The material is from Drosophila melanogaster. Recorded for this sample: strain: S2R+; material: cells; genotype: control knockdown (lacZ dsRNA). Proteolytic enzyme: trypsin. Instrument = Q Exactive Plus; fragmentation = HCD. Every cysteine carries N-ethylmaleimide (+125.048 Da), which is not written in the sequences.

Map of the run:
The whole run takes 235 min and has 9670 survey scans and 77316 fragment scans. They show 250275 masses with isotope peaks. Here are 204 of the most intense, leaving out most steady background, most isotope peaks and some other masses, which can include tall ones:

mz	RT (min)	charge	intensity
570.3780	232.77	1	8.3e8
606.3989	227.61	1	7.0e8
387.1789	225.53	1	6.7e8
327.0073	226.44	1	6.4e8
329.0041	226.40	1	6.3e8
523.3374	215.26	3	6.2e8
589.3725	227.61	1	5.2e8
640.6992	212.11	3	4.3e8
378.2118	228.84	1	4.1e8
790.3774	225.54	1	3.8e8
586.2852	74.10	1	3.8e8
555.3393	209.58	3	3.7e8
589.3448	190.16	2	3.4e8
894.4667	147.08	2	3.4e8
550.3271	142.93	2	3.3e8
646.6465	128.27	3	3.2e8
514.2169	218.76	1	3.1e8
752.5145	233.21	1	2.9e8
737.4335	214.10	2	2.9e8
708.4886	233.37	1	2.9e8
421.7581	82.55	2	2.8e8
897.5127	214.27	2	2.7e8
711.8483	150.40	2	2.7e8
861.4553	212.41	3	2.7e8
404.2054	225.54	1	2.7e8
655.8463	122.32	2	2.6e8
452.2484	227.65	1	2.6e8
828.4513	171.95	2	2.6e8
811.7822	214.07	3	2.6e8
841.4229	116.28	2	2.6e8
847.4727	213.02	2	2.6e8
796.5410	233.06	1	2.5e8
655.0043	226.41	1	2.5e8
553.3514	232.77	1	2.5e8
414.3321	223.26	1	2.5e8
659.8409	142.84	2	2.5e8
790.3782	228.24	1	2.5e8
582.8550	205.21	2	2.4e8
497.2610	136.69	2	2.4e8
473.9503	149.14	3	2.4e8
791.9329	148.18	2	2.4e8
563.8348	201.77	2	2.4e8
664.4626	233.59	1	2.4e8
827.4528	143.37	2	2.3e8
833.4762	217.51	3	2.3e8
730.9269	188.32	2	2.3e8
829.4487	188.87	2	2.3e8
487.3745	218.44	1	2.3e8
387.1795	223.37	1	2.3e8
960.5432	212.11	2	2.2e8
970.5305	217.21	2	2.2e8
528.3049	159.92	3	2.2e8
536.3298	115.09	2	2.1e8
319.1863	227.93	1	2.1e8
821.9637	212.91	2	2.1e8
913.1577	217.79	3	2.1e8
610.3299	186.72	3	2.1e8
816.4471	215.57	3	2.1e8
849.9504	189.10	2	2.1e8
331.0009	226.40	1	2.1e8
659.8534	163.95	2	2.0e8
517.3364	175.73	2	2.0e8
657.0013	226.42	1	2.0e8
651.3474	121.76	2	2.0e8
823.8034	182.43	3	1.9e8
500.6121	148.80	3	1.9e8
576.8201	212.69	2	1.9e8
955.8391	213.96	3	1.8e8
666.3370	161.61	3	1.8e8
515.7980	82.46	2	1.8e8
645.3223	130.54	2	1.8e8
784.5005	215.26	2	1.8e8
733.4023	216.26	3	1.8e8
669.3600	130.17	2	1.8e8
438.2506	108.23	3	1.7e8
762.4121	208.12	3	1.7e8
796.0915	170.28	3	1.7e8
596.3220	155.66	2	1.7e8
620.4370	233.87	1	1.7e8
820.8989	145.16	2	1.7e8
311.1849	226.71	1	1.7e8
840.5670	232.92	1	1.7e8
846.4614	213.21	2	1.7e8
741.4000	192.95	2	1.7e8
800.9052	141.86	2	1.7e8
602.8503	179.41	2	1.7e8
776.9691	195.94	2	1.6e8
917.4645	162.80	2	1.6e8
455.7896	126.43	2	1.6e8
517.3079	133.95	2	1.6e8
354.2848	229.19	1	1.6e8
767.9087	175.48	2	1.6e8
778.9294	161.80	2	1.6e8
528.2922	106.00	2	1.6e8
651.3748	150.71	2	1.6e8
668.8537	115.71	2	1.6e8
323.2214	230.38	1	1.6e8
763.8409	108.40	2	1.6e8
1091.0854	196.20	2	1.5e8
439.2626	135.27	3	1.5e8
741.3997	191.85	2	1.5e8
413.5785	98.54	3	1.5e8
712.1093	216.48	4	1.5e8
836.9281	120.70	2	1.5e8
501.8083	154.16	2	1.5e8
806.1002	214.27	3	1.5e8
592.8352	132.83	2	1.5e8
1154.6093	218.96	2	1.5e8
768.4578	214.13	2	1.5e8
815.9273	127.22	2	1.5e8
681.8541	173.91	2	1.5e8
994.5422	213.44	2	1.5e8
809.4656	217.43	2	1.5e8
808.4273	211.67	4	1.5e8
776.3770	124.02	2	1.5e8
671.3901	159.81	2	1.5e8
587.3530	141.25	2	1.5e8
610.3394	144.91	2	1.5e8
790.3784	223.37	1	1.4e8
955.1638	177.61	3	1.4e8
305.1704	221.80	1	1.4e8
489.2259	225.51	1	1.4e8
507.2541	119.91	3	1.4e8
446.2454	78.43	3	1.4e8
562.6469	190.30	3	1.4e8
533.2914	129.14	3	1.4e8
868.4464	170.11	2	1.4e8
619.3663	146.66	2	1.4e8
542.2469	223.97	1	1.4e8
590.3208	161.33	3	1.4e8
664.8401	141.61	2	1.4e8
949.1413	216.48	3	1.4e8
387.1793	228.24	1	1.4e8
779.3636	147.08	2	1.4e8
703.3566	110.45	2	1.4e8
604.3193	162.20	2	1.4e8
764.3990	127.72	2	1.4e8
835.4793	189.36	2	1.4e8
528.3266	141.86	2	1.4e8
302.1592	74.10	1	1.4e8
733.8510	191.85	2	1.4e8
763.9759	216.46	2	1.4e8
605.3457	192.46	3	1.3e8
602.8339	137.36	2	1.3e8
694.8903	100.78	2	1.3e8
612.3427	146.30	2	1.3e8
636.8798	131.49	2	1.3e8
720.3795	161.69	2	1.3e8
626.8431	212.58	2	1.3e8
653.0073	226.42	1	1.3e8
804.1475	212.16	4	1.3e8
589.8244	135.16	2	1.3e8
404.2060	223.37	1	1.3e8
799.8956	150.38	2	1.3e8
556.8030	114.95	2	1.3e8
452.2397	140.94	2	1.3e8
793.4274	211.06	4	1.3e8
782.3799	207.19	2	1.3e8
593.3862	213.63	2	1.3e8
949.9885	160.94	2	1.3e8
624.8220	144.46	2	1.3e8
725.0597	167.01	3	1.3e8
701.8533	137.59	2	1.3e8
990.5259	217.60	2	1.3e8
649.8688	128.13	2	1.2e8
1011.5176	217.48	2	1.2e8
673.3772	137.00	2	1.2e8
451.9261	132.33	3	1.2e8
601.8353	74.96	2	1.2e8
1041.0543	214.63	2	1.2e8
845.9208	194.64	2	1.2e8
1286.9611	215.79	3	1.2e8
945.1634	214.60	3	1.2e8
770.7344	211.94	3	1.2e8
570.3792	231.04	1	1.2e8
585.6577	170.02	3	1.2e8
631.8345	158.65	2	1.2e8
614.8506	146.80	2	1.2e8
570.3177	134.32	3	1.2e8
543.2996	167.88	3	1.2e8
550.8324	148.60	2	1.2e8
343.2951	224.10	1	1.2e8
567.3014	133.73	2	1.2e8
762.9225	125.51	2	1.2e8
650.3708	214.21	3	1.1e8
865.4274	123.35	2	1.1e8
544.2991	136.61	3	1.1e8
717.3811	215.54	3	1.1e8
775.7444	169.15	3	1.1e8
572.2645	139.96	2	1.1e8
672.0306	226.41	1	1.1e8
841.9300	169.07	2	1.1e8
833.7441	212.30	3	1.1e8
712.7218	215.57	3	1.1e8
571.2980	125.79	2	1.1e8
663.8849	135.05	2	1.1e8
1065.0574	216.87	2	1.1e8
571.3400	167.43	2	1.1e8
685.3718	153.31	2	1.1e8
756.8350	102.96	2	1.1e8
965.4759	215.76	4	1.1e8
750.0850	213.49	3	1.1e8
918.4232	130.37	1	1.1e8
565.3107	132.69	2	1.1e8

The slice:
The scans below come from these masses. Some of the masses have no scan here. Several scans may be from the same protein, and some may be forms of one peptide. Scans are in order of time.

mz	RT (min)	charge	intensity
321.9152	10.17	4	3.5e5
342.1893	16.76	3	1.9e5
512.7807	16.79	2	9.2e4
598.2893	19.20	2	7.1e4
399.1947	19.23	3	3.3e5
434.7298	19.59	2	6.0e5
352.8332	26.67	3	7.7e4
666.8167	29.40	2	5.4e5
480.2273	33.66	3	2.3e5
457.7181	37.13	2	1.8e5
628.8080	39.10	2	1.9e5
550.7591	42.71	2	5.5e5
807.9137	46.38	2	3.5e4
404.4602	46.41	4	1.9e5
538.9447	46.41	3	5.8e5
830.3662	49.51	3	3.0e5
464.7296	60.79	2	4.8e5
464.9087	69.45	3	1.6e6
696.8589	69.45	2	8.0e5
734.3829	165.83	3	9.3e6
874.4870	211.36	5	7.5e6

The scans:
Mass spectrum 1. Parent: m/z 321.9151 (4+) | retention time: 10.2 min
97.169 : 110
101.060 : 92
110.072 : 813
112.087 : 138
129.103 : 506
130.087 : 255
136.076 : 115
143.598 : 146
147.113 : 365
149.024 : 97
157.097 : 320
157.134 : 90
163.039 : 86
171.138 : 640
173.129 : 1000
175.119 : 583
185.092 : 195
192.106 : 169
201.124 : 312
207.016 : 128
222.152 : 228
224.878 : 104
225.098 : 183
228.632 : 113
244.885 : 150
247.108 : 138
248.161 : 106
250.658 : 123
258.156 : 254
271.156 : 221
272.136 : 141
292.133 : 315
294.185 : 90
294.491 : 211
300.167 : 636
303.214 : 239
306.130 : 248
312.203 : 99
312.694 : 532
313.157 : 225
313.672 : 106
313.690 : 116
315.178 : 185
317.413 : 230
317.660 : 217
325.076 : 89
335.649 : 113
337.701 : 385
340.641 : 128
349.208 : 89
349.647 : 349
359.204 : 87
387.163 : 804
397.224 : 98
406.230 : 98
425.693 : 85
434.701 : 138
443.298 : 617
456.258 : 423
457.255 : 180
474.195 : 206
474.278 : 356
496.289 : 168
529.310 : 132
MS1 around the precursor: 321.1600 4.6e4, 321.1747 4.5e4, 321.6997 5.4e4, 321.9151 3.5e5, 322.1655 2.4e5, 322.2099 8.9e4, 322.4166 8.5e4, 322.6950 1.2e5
What it could be:
1. RDDSHSLGNKR	firm, 99%
Assigned peaks: [(110.072, "immonium H"), (112.087, "immonium R-NH3"), (143.598, "y2-NH3^2"), (173.129, "SL-CO internal"), (175.119, "y1"), (201.124, "SL internal"), (225.098, "SH internal"), (271.156, "y7^3"), (272.136, "b2"), (294.185, "y5^2"), (300.167, "y8^3"), (303.214, "y2"), (306.130, "b5^2"), (317.413, "p-H2O^4"), (317.660, "p-NH3^4"), (337.701, "y6^2"), (340.641, "b6-H2O^2"), (349.647, "b6^2"), (387.163, "b3"), (397.224, "y7-H2O^2"), (406.230, "y7^2"), (425.693, "b8-H2O^2"), (434.701, "b8^2"), (457.255, "y4-NH3"), (474.195, "b4"), (474.278, "y4")]

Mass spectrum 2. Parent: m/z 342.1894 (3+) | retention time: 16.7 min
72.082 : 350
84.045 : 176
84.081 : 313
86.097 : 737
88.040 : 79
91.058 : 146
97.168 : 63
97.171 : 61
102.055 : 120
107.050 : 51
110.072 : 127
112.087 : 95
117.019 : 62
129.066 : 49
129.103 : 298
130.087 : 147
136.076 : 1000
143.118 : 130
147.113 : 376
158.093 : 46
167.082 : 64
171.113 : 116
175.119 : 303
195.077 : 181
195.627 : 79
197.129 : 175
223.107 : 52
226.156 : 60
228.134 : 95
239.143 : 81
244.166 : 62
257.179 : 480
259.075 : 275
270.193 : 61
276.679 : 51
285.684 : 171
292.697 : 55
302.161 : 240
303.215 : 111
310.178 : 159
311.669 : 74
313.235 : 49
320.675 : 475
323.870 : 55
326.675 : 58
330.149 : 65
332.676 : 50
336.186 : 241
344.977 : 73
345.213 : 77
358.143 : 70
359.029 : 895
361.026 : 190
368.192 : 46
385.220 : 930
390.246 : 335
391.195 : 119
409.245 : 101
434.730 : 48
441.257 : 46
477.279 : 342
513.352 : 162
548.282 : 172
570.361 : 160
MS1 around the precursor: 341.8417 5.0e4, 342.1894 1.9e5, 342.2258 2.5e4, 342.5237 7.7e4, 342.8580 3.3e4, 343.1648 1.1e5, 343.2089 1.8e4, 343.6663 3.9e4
What it could be:
1. RLDYSSKR	firm, 99%
Assigned peaks: [(84.081, "immonium K-NH3"), (86.097, "immonium L/I"), (88.040, "immonium D"), (112.087, "immonium R-NH3"), (136.076, "immonium Y"), (158.093, "y1-NH3"), (175.119, "y1"), (195.627, "y3^2"), (239.143, "y4^2"), (270.193, "b2"), (303.215, "y2"), (311.669, "y5-H2O^2"), (320.675, "y5^2"), (336.186, "p-H2O^3"), (368.192, "b3-NH3"), (385.220, "b3"), (390.246, "y3"), (434.730, "y7^2"), (477.279, "y4"), (548.282, "b4")]

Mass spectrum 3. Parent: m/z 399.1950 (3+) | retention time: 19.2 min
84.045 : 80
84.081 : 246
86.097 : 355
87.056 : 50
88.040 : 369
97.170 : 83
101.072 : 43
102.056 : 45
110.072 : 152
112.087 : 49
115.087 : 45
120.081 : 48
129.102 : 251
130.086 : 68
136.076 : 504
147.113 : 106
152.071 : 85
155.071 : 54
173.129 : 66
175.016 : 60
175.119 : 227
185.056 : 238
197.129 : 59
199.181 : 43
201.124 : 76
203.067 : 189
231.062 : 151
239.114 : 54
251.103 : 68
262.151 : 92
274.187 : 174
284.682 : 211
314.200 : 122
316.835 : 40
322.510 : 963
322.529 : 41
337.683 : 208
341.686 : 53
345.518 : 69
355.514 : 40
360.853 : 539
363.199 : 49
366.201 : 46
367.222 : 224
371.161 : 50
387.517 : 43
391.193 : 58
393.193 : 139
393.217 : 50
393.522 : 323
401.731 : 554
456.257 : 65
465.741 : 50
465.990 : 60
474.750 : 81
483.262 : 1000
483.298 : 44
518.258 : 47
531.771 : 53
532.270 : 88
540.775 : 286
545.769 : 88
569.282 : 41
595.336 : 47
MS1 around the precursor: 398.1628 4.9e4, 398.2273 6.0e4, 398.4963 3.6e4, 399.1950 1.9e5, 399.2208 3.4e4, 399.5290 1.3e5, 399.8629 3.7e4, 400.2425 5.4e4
What it could be:
1. DDYKRDEVR	firm, 99%
Assigned peaks: [(84.045, "immonium E-H2O"), (84.081, "immonium K-NH3"), (88.040, "a1"), (102.056, "immonium E"), (112.087, "immonium R-NH3"), (136.076, "immonium Y"), (175.119, "y1"), (203.067, "a2"), (231.062, "b2"), (274.187, "y2"), (322.510, "y7^3"), (337.683, "y5^2"), (360.853, "y8^3"), (393.193, "p-H2O^3"), (393.217, "y6-NH3^2"), (393.522, "p-NH3^3"), (401.731, "y6^2"), (474.750, "y7-NH3^2"), (483.262, "y7^2"), (518.258, "y4"), (531.771, "y8-H2O^2"), (540.775, "y8^2")]

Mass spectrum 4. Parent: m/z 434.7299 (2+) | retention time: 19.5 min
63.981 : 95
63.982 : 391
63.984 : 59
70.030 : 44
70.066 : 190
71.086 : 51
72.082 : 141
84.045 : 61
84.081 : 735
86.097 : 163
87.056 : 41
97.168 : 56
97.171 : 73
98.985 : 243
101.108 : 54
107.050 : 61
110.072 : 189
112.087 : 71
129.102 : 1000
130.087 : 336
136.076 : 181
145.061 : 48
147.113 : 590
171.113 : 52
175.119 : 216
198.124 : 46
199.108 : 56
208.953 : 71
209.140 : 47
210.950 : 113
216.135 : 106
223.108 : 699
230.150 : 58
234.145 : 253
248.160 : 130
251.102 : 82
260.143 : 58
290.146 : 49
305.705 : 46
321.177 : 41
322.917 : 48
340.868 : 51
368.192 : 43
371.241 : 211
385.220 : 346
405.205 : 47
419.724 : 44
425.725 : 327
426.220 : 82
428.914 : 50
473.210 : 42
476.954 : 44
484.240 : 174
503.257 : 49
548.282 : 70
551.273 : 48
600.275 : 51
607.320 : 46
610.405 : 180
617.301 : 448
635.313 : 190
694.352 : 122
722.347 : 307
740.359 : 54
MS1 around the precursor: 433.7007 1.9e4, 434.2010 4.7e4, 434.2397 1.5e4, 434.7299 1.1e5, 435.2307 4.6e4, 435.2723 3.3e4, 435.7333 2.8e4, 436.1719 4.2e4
Relative to scan 2, the neutral mass is about 156.10 Da lighter. Shared peaks include that scan's b3 and b4. Shifted by that mass: that scan's y2 to 147.113 (y1 here), y3 to 234.145 (y2 here), y4 to 321.177 (y3 here).
What it could be:
1. RLDYSSK	good, 95%
Assigned peaks: [(84.081, "immonium K-NH3"), (86.097, "immonium L/I"), (101.108, "immonium K"), (112.087, "immonium R-NH3"), (129.102, "y1-H2O"), (130.087, "y1-NH3"), (136.076, "immonium Y"), (147.113, "y1"), (216.135, "y2-H2O"), (234.145, "y2"), (321.177, "y3"), (368.192, "b3-NH3"), (385.220, "b3"), (425.725, "p-H2O^2"), (426.220, "p-NH3^2"), (484.240, "y4"), (548.282, "b4"), (607.320, "a5"), (617.301, "b5-H2O"), (635.313, "b5"), (694.352, "a6"), (722.347, "b6")]

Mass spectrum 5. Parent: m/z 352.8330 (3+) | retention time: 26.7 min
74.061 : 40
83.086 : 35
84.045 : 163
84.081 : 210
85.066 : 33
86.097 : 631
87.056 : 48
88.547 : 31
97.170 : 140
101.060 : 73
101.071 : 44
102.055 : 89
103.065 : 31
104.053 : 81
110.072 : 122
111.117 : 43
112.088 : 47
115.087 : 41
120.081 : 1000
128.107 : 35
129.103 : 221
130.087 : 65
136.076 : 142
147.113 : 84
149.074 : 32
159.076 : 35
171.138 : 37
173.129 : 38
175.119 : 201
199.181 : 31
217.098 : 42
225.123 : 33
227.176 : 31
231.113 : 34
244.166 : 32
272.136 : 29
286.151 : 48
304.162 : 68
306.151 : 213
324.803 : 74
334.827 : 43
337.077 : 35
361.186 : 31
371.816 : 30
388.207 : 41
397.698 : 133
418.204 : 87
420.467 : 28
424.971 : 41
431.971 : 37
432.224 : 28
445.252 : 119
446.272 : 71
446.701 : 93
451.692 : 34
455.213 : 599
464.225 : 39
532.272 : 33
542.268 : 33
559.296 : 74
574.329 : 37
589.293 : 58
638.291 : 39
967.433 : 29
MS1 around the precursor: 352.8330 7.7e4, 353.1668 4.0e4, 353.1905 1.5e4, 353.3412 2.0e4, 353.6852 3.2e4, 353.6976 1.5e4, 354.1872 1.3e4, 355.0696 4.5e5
What it could be:
1. FDRGYNER	firm, 99%
Assigned peaks: [(84.045, "immonium E-H2O"), (87.056, "immonium N"), (102.055, "immonium E"), (112.088, "immonium R-NH3"), (120.081, "immonium F"), (136.076, "immonium Y"), (175.119, "y1"), (286.151, "y2-H2O"), (304.162, "y2"), (397.698, "y6^2"), (418.204, "y3"), (446.701, "y7-NH3^2"), (455.213, "y7^2"), (638.291, "y5")]

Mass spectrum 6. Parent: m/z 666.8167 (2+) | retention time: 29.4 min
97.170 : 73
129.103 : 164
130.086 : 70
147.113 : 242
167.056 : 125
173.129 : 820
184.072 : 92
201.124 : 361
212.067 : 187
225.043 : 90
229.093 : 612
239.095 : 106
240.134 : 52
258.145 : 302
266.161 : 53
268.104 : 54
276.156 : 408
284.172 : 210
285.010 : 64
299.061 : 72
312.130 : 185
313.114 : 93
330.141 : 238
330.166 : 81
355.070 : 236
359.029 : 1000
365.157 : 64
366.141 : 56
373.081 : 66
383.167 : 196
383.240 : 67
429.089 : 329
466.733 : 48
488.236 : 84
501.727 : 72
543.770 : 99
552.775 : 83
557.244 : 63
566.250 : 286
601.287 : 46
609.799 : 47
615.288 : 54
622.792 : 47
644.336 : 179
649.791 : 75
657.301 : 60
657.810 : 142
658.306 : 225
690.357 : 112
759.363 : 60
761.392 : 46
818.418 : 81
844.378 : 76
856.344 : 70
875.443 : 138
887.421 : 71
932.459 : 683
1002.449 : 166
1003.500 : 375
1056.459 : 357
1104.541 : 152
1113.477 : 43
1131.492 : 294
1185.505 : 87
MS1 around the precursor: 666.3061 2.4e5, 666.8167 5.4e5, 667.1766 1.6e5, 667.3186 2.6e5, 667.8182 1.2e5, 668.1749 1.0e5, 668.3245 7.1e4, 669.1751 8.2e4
What it could be:
1. NNTAGGGAGSYVHK	firm, 99%
Assigned peaks: [(129.103, "y1-H2O"), (130.086, "y1-NH3"), (147.113, "y1"), (212.067, "b2-NH3"), (229.093, "b2"), (266.161, "y2-H2O"), (284.172, "y2"), (312.130, "b3-H2O"), (313.114, "b3-NH3"), (330.141, "b3"), (383.167, "b4-H2O"), (383.240, "y3"), (466.733, "y10^2"), (543.770, "y12-H2O^2"), (552.775, "y12^2"), (601.287, "y13-NH3^2"), (609.799, "y13^2"), (657.810, "p-H2O^2"), (658.306, "p-NH3^2"), (690.357, "y6"), (761.392, "y7"), (818.418, "y8"), (875.443, "y9"), (932.459, "y10"), (1003.500, "y11"), (1104.541, "y12")]

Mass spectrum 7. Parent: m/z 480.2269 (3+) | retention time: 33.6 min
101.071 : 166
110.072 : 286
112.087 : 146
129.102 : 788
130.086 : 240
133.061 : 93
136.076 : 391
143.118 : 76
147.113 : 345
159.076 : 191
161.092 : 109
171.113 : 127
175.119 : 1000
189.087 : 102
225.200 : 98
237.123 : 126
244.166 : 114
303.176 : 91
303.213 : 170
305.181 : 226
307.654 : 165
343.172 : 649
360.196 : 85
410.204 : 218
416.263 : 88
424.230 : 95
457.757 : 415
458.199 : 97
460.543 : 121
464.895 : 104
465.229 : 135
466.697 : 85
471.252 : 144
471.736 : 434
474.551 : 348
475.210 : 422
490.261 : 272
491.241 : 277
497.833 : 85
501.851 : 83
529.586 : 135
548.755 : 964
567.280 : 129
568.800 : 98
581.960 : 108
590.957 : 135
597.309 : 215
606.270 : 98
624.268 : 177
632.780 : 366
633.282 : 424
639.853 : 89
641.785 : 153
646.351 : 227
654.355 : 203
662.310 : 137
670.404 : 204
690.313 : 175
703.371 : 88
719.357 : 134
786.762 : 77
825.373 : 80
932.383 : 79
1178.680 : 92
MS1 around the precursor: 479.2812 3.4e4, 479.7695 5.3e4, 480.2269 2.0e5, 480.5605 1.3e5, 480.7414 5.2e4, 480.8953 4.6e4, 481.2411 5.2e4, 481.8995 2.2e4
What it could be:
1. RADDRYGDVTDR	firm, 99%
Assigned peaks: [(112.087, "immonium R-NH3"), (136.076, "immonium Y"), (175.119, "y1"), (237.123, "y4-NH3^2"), (307.654, "b5^2"), (343.172, "b3"), (458.199, "b4"), (466.697, "b8-NH3^2"), (474.551, "p-NH3^3"), (475.210, "b8^2"), (490.261, "y4"), (491.241, "y8^2"), (548.755, "y9^2"), (606.270, "y10^2"), (624.268, "b11-NH3^2"), (632.780, "b11^2"), (633.282, "b11^2 iso1"), (641.785, "y11^2"), (662.310, "y6"), (825.373, "y7"), (932.383, "b8-NH3")]

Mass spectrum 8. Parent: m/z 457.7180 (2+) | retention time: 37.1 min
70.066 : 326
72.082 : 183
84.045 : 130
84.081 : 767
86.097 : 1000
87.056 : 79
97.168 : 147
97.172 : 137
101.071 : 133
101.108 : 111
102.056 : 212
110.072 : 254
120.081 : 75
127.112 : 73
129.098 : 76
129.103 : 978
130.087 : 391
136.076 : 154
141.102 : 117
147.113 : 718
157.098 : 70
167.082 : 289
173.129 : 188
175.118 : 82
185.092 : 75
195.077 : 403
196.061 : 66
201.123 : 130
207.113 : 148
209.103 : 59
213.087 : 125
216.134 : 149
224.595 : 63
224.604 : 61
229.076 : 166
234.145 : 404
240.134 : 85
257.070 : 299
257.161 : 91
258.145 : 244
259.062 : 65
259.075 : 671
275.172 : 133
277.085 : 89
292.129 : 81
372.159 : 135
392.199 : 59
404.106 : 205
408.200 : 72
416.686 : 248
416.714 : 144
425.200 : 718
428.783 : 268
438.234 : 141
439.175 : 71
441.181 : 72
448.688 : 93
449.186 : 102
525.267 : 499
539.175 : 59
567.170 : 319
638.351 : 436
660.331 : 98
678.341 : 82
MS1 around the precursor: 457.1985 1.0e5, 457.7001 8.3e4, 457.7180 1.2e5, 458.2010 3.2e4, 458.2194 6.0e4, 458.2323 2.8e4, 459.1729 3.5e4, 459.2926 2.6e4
What it could be:
1. EM[+15.9949]LSYQK	firm, 99%
Assigned peaks: [(84.045, "immonium E-H2O"), (84.081, "immonium K-NH3"), (86.097, "immonium L/I"), (101.071, "immonium Q"), (101.108, "immonium K"), (102.056, "a1"), (129.103, "y1-H2O"), (130.087, "y1-NH3"), (136.076, "immonium Y"), (147.113, "y1"), (213.087, "b2-CH4SO"), (257.161, "y2-H2O"), (258.145, "y2-NH3"), (259.075, "b2-H2O"), (275.172, "y2"), (277.085, "b2"), (372.159, "b3-H2O"), (438.234, "y3"), (525.267, "y4"), (638.351, "y5")]

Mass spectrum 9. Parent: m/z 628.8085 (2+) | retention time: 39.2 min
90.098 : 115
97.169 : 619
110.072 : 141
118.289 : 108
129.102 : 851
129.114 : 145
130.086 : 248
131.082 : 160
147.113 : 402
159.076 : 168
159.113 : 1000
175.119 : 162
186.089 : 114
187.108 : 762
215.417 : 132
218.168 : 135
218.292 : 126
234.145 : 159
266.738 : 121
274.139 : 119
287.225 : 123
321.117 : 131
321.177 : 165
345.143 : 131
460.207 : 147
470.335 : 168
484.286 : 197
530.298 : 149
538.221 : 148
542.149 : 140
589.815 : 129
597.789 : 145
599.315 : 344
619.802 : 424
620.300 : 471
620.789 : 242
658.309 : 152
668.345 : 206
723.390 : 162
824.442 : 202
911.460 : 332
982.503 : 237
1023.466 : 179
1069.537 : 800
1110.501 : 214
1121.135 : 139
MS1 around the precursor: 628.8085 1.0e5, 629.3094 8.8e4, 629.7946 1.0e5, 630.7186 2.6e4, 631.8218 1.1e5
What it could be:
1. RVLDDYSSSSK	good, 85%
Assigned peaks: [(129.102, "y1-H2O"), (129.114, "a1"), (130.086, "y1-NH3"), (147.113, "y1"), (234.145, "y2"), (321.177, "y3"), (460.207, "b8-NH3^2"), (484.286, "b4"), (599.315, "b5"), (619.802, "p-H2O^2"), (620.300, "p-NH3^2"), (658.309, "y6"), (1023.466, "b9"), (1110.501, "b10")]

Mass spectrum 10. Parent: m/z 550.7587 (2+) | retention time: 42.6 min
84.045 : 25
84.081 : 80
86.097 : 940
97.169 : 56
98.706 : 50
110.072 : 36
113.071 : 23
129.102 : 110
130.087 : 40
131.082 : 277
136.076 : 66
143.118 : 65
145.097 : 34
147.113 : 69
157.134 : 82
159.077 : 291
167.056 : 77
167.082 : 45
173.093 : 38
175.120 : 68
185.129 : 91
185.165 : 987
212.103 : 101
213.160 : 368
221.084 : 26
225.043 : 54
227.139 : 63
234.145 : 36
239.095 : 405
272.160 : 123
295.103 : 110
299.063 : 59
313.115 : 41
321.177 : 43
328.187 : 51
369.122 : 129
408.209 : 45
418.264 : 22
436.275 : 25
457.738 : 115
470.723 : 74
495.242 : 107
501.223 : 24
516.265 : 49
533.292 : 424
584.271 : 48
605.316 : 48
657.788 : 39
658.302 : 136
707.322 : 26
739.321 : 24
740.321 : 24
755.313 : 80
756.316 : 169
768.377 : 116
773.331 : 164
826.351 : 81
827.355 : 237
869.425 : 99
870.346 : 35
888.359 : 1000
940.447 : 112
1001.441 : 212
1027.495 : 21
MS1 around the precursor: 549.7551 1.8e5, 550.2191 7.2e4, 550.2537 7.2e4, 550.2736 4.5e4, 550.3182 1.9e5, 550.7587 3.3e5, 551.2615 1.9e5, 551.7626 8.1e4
Relative to scan 9, this peptide measures about 156.10 Da lighter. Shared peaks include that scan's y1, y2, y3 and y6. Moved by the same mass: scan 9's b4 to 328.187 (b3 here).
What it could be:
1. VLDDYSSSSK	firm, 99%
Assigned peaks: [(84.081, "immonium K-NH3"), (86.097, "immonium L/I"), (129.102, "y1-H2O"), (130.087, "y1-NH3"), (136.076, "immonium Y"), (147.113, "y1"), (185.165, "a2"), (213.160, "b2"), (234.145, "y2"), (321.177, "y3"), (328.187, "b3"), (408.209, "y4"), (495.242, "y5"), (501.223, "y9^2"), (658.302, "y6"), (773.331, "y7"), (870.346, "y8-H2O"), (888.359, "y8"), (1001.441, "y9")]

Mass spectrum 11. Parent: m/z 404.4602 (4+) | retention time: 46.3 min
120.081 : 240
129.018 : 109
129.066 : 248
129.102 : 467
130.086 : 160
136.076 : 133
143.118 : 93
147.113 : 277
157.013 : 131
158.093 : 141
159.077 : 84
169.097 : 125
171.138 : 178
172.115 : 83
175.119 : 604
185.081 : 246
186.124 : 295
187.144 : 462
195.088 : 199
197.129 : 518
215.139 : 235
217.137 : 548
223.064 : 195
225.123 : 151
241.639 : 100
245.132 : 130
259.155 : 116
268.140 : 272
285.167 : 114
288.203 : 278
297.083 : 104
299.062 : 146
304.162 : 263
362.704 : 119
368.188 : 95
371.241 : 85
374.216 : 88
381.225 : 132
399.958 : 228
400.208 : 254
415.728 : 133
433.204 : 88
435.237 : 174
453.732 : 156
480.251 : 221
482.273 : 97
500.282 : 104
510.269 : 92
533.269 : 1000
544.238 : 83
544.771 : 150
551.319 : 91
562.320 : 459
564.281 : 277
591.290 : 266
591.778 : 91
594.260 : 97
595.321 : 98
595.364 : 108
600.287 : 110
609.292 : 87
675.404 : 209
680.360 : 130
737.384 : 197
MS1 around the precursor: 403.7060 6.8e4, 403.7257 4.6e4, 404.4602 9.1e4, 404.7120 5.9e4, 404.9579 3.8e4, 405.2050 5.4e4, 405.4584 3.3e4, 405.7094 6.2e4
What it could be:
1. QRIEEERLQEER	firm, 99%
Assigned peaks: [(158.093, "y1-NH3"), (175.119, "y1"), (268.140, "b2-NH3"), (285.167, "b2"), (304.162, "y2"), (381.225, "b3-NH3"), (399.958, "p-H2O^4"), (400.208, "p-NH3^4"), (415.728, "y6^2"), (433.204, "y3"), (480.251, "y7^2"), (510.269, "b4-NH3"), (544.238, "y4-NH3"), (544.771, "y8^2"), (600.287, "y9-H2O^2"), (609.292, "y9^2")]

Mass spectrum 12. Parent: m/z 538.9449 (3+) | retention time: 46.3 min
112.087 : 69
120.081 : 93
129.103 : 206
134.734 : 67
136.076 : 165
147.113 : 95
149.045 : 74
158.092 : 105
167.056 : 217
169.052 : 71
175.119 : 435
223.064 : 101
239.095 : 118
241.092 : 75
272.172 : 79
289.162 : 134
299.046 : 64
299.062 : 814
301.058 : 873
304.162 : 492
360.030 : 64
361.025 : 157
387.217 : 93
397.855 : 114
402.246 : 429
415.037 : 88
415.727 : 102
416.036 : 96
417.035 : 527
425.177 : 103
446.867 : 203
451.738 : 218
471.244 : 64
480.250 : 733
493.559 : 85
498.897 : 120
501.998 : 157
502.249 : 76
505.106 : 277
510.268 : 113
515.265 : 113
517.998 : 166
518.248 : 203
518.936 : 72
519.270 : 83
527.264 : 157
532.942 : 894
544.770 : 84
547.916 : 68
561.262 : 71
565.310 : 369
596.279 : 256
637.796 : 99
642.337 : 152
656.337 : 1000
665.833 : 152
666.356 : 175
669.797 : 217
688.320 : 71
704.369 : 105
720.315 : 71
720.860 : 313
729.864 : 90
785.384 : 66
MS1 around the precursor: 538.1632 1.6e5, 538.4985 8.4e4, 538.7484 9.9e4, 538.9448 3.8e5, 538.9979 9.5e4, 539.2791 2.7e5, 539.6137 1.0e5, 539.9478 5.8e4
The same neutral mass as scan 11, at another charge and at about the same time. The peaks in common include scan 11's y1, y2, y6^2, y7^2 and y8^2.
What it could be:
1. QRIEEERLQEER	firm, 99%
Assigned peaks: [(112.087, "immonium R-NH3"), (158.092, "y1-NH3"), (175.119, "y1"), (304.162, "y2"), (415.727, "y6^2"), (471.244, "b7^2"), (480.250, "y7^2"), (510.268, "b4-NH3"), (519.270, "b8-NH3^2"), (532.942, "p-H2O^3"), (544.770, "y8^2"), (561.262, "y4"), (656.337, "b5"), (665.833, "y10^2"), (720.860, "b11^2"), (785.384, "b6")]

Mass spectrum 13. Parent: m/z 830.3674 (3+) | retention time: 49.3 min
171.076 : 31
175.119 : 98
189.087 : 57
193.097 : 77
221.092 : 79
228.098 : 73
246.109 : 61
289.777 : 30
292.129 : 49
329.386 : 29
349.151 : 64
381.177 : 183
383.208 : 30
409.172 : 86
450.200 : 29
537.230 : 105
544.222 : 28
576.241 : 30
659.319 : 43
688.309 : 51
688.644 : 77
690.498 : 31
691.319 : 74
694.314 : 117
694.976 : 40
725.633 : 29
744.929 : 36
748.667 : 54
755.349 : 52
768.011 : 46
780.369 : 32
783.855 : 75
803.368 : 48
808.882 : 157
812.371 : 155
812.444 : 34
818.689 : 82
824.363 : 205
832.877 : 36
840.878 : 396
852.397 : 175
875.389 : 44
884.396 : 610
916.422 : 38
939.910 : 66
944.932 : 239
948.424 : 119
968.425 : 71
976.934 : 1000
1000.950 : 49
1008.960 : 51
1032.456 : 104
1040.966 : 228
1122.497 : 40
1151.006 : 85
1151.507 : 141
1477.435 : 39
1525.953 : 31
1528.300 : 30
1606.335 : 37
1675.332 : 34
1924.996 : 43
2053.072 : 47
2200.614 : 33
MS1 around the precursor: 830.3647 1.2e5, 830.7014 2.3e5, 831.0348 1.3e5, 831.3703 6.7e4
What it could be:
1. STGYQGQSGGGGAGGM[+15.9949]YGASRPAQDR	good, 90%
Assigned peaks: [(171.076, "b2-H2O"), (175.119, "y1"), (189.087, "b2"), (193.097, "GY-CO internal"), (221.092, "GY internal"), (228.098, "b3-H2O"), (246.109, "b3"), (292.129, "YQ internal"), (349.151, "GYQ internal"), (381.177, "a4"), (409.172, "b4"), (450.200, "TGYQ internal"), (537.230, "b5"), (576.241, "b6-H2O"), (659.319, "y13-CH4SO^2"), (691.319, "y13^2"), (748.667, "y23^3"), (755.349, "y15^2"), (780.369, "y17-CH4SO^2"), (783.855, "y16^2"), (803.368, "y17-H2O^2"), (808.882, "y18-CH4SO^2"), (812.371, "y17^2"), (824.363, "p-H2O^3"), (840.878, "y18^2"), (852.397, "y19-CH4SO^2"), (875.389, "y19-H2O^2"), (884.396, "y19^2"), (916.422, "y20-CH4SO^2"), (939.910, "y20-NH3^2"), (944.932, "y21-CH4SO^2"), (948.424, "y20^2"), (968.425, "y21-NH3^2"), (976.934, "y21^2"), (1008.960, "y22-CH4SO^2"), (1032.456, "y22-NH3^2"), (1040.966, "y22^2"), (1122.497, "y23^2"), (1151.006, "y24^2"), (1151.507, "y24^2 iso1")]

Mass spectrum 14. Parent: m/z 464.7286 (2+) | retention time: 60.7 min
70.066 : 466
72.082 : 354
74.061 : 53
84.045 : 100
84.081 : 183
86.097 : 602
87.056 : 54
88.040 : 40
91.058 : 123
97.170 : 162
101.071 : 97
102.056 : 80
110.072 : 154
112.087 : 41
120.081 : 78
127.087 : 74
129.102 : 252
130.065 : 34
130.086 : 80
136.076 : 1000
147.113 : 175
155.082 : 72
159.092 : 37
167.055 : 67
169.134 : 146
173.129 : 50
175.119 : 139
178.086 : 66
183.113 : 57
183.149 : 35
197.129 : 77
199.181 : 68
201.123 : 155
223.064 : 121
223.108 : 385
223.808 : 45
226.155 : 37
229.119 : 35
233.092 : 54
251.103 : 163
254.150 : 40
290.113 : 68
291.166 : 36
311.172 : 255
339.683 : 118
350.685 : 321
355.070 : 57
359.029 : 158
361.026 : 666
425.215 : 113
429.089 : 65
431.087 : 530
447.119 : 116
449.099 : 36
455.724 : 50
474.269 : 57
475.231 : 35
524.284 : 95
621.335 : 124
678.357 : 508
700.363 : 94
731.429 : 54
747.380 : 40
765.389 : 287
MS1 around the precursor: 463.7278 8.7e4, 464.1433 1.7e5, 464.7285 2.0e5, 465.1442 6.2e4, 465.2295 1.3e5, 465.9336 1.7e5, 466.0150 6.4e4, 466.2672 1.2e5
What it could be:
1. YSGPVSRY	firm, 99%
Assigned peaks: [(70.066, "immonium P"), (72.082, "immonium V"), (112.087, "immonium R-NH3"), (127.087, "GP-CO internal"), (136.076, "immonium Y"), (155.082, "GP internal"), (169.134, "PV-CO internal"), (197.129, "PV internal"), (223.108, "a2"), (233.092, "b2-H2O"), (251.103, "b2"), (254.150, "GPV internal"), (290.113, "b3-H2O"), (311.172, "y5^2"), (339.683, "y6^2"), (425.215, "y3"), (455.724, "p-H2O^2"), (524.284, "y4"), (621.335, "y5"), (678.357, "y6"), (747.380, "b7"), (765.389, "y7")]

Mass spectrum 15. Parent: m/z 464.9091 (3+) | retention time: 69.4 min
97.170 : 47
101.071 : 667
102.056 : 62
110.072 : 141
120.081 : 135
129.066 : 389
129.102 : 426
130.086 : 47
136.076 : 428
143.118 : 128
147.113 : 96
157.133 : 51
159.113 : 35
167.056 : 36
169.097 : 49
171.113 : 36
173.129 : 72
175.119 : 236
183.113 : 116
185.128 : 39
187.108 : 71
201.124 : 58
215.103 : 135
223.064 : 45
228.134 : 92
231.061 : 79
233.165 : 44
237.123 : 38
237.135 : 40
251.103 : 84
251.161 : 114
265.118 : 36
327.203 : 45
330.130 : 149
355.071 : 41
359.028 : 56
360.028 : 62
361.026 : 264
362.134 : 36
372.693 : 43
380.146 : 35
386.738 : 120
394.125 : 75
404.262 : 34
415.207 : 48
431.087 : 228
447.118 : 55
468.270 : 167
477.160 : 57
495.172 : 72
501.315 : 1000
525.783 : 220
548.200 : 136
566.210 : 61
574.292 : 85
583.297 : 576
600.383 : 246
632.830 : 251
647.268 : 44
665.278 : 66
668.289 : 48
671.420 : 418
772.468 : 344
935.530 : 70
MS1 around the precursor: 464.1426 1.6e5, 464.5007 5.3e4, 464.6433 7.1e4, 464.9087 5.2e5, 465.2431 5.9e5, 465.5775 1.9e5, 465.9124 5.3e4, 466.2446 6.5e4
What it could be:
1. GAVDDYTAVPTKR	firm, 99%
Assigned peaks: [(101.071, "a2"), (129.066, "b2"), (136.076, "immonium Y"), (143.118, "AV-CO internal"), (171.113, "AV internal"), (175.119, "y1"), (187.108, "VD-CO internal"), (215.103, "VD internal"), (228.134, "b3"), (231.061, "DD internal"), (237.123, "YT-CO internal"), (251.161, "y4^2"), (265.118, "YT internal"), (327.203, "PTK internal"), (330.130, "VDD internal"), (362.134, "DYT-H2O internal"), (380.146, "DYT internal"), (386.738, "y7^2"), (394.125, "DDY internal"), (404.262, "y3"), (468.270, "y8^2"), (495.172, "DDYT internal"), (501.315, "y4"), (525.783, "y9^2"), (574.292, "y10-H2O^2"), (583.297, "y10^2"), (600.383, "y5"), (632.830, "y11^2"), (671.420, "y6"), (772.468, "y7"), (935.530, "y8")]

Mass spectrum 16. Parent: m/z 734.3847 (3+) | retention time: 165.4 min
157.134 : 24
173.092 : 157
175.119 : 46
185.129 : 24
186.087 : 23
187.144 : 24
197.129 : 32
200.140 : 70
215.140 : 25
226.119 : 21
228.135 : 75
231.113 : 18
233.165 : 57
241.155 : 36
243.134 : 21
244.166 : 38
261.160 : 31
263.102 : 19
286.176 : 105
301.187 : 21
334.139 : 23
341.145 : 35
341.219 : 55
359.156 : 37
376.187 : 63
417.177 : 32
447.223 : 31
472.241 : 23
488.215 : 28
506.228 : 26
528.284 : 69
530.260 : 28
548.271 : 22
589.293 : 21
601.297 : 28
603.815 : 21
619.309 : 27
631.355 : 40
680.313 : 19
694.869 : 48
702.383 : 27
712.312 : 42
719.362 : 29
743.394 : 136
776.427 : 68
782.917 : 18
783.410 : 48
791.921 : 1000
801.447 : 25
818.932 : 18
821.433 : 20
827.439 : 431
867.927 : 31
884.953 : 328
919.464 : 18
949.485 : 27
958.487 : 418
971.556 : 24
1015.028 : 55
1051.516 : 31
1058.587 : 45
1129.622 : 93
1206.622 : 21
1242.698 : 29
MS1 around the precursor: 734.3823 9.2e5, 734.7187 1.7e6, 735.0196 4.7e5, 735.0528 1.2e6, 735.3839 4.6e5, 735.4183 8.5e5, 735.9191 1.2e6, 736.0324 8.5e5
What it could be:
1. TAIFDAPPPPRFDTNLVSSR	good, 90%
Assigned peaks: [(157.134, "AI-CO internal"), (173.092, "b2"), (175.119, "y1"), (185.129, "AI internal"), (200.140, "NL-CO internal"), (228.135, "NL internal"), (233.165, "IF-CO internal"), (261.160, "IF internal"), (263.102, "FD internal"), (286.176, "b3"), (334.139, "FDA internal"), (376.187, "IFD internal"), (447.223, "AIFD internal"), (530.260, "b5-H2O"), (548.271, "b5"), (601.297, "b6-H2O"), (619.309, "b6"), (694.869, "y12^2"), (743.394, "y13^2"), (776.427, "y7"), (782.917, "y14-H2O^2"), (783.410, "y14-NH3^2"), (791.921, "y14^2"), (818.932, "y15-NH3^2"), (827.439, "y15^2"), (884.953, "y16^2"), (949.485, "y17-H2O^2"), (958.487, "y17^2"), (1015.028, "y18^2")]

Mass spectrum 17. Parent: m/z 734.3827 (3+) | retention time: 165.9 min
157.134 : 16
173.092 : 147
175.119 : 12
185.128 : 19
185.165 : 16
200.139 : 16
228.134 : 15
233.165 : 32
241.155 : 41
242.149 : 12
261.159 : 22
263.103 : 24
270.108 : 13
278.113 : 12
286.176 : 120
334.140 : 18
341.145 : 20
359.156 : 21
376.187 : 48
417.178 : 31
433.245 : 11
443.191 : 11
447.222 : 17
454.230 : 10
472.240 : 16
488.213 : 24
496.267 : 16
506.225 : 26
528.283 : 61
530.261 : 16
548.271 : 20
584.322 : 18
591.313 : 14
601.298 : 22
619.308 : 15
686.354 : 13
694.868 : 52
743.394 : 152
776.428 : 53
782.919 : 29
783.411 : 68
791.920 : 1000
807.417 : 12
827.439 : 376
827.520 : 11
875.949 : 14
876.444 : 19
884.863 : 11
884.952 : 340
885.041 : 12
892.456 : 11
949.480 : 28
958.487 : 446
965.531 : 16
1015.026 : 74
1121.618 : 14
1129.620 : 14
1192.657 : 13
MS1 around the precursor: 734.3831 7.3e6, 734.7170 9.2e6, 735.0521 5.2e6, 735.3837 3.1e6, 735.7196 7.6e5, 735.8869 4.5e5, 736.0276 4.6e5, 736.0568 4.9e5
Same precursor as scan 16 and at about the same time. Recurring here: scan 16's y7, y12^2, y13^2, y14^2, y15^2, y16^2, y17^2 and y18^2.
What it could be:
1. TAIFDAPPPPRFDTNLVSSR	good, 90%
Assigned peaks: [(157.134, "AI-CO internal"), (173.092, "b2"), (175.119, "y1"), (185.128, "AI internal"), (200.139, "NL-CO internal"), (228.134, "NL internal"), (233.165, "IF-CO internal"), (261.159, "IF internal"), (263.103, "FD internal"), (286.176, "b3"), (334.140, "FDA internal"), (376.187, "IFD internal"), (433.245, "b4"), (447.222, "AIFD internal"), (530.261, "b5-H2O"), (548.271, "b5"), (591.313, "a6"), (601.298, "b6-H2O"), (619.308, "b6"), (686.354, "y12-NH3^2"), (694.868, "y12^2"), (743.394, "y13^2"), (776.428, "y7"), (782.919, "y14-H2O^2"), (783.411, "y14-NH3^2"), (791.920, "y14^2"), (827.439, "y15^2"), (875.949, "y16-H2O^2"), (876.444, "y16-NH3^2"), (884.952, "y16^2"), (892.456, "b9-H2O"), (949.480, "y17-H2O^2"), (958.487, "y17^2"), (1015.026, "y18^2")]

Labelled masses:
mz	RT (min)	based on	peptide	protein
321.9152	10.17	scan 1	RDDSHSLGNKR	Saf-B
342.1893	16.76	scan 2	RLDYSSKR	Saf-B
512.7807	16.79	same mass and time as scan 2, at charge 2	RLDYSSKR	Saf-B
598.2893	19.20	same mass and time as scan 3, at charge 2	DDYKRDEVR	Saf-B
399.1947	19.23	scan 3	DDYKRDEVR	Saf-B
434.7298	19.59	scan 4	RLDYSSK	Saf-B
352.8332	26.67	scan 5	FDRGYNER	Saf-B
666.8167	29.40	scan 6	NNTAGGGAGSYVHK	Saf-B
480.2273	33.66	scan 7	RADDRYGDVTDR	Saf-B
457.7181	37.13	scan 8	EM[+15.9949]LSYQK	Saf-B
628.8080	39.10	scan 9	RVLDDYSSSSK	Saf-B
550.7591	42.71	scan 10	VLDDYSSSSK	Saf-B
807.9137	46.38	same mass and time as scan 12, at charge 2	QRIEEERLQEER	Saf-B
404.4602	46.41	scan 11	QRIEEERLQEER	Saf-B
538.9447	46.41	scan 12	QRIEEERLQEER	Saf-B
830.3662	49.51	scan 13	STGYQGQSGGGGAGGM[+15.9949]YGASRPAQDR	Saf-B
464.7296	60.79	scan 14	YSGPVSRY	Saf-B
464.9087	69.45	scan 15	GAVDDYTAVPTKR	Saf-B
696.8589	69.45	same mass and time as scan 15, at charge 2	GAVDDYTAVPTKR	Saf-B
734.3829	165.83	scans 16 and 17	TAIFDAPPPPRFDTNLVSSR	Saf-B
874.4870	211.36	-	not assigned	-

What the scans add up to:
- Scans 1, 2, 3, 4, 5, 6, 7, 8, 9, 10, 11, 12, 13, 14, 15, 16 and 17: 15 peptides of Scaffold attachment factor B, isoform B (Saf-B, Q8IMV6). These scans cover residues 520-526, 557-568, 629-640, 643-662, 680-698, 710-722, 735-743, 763-776, 799-809 and 887-928 of its 928 residues.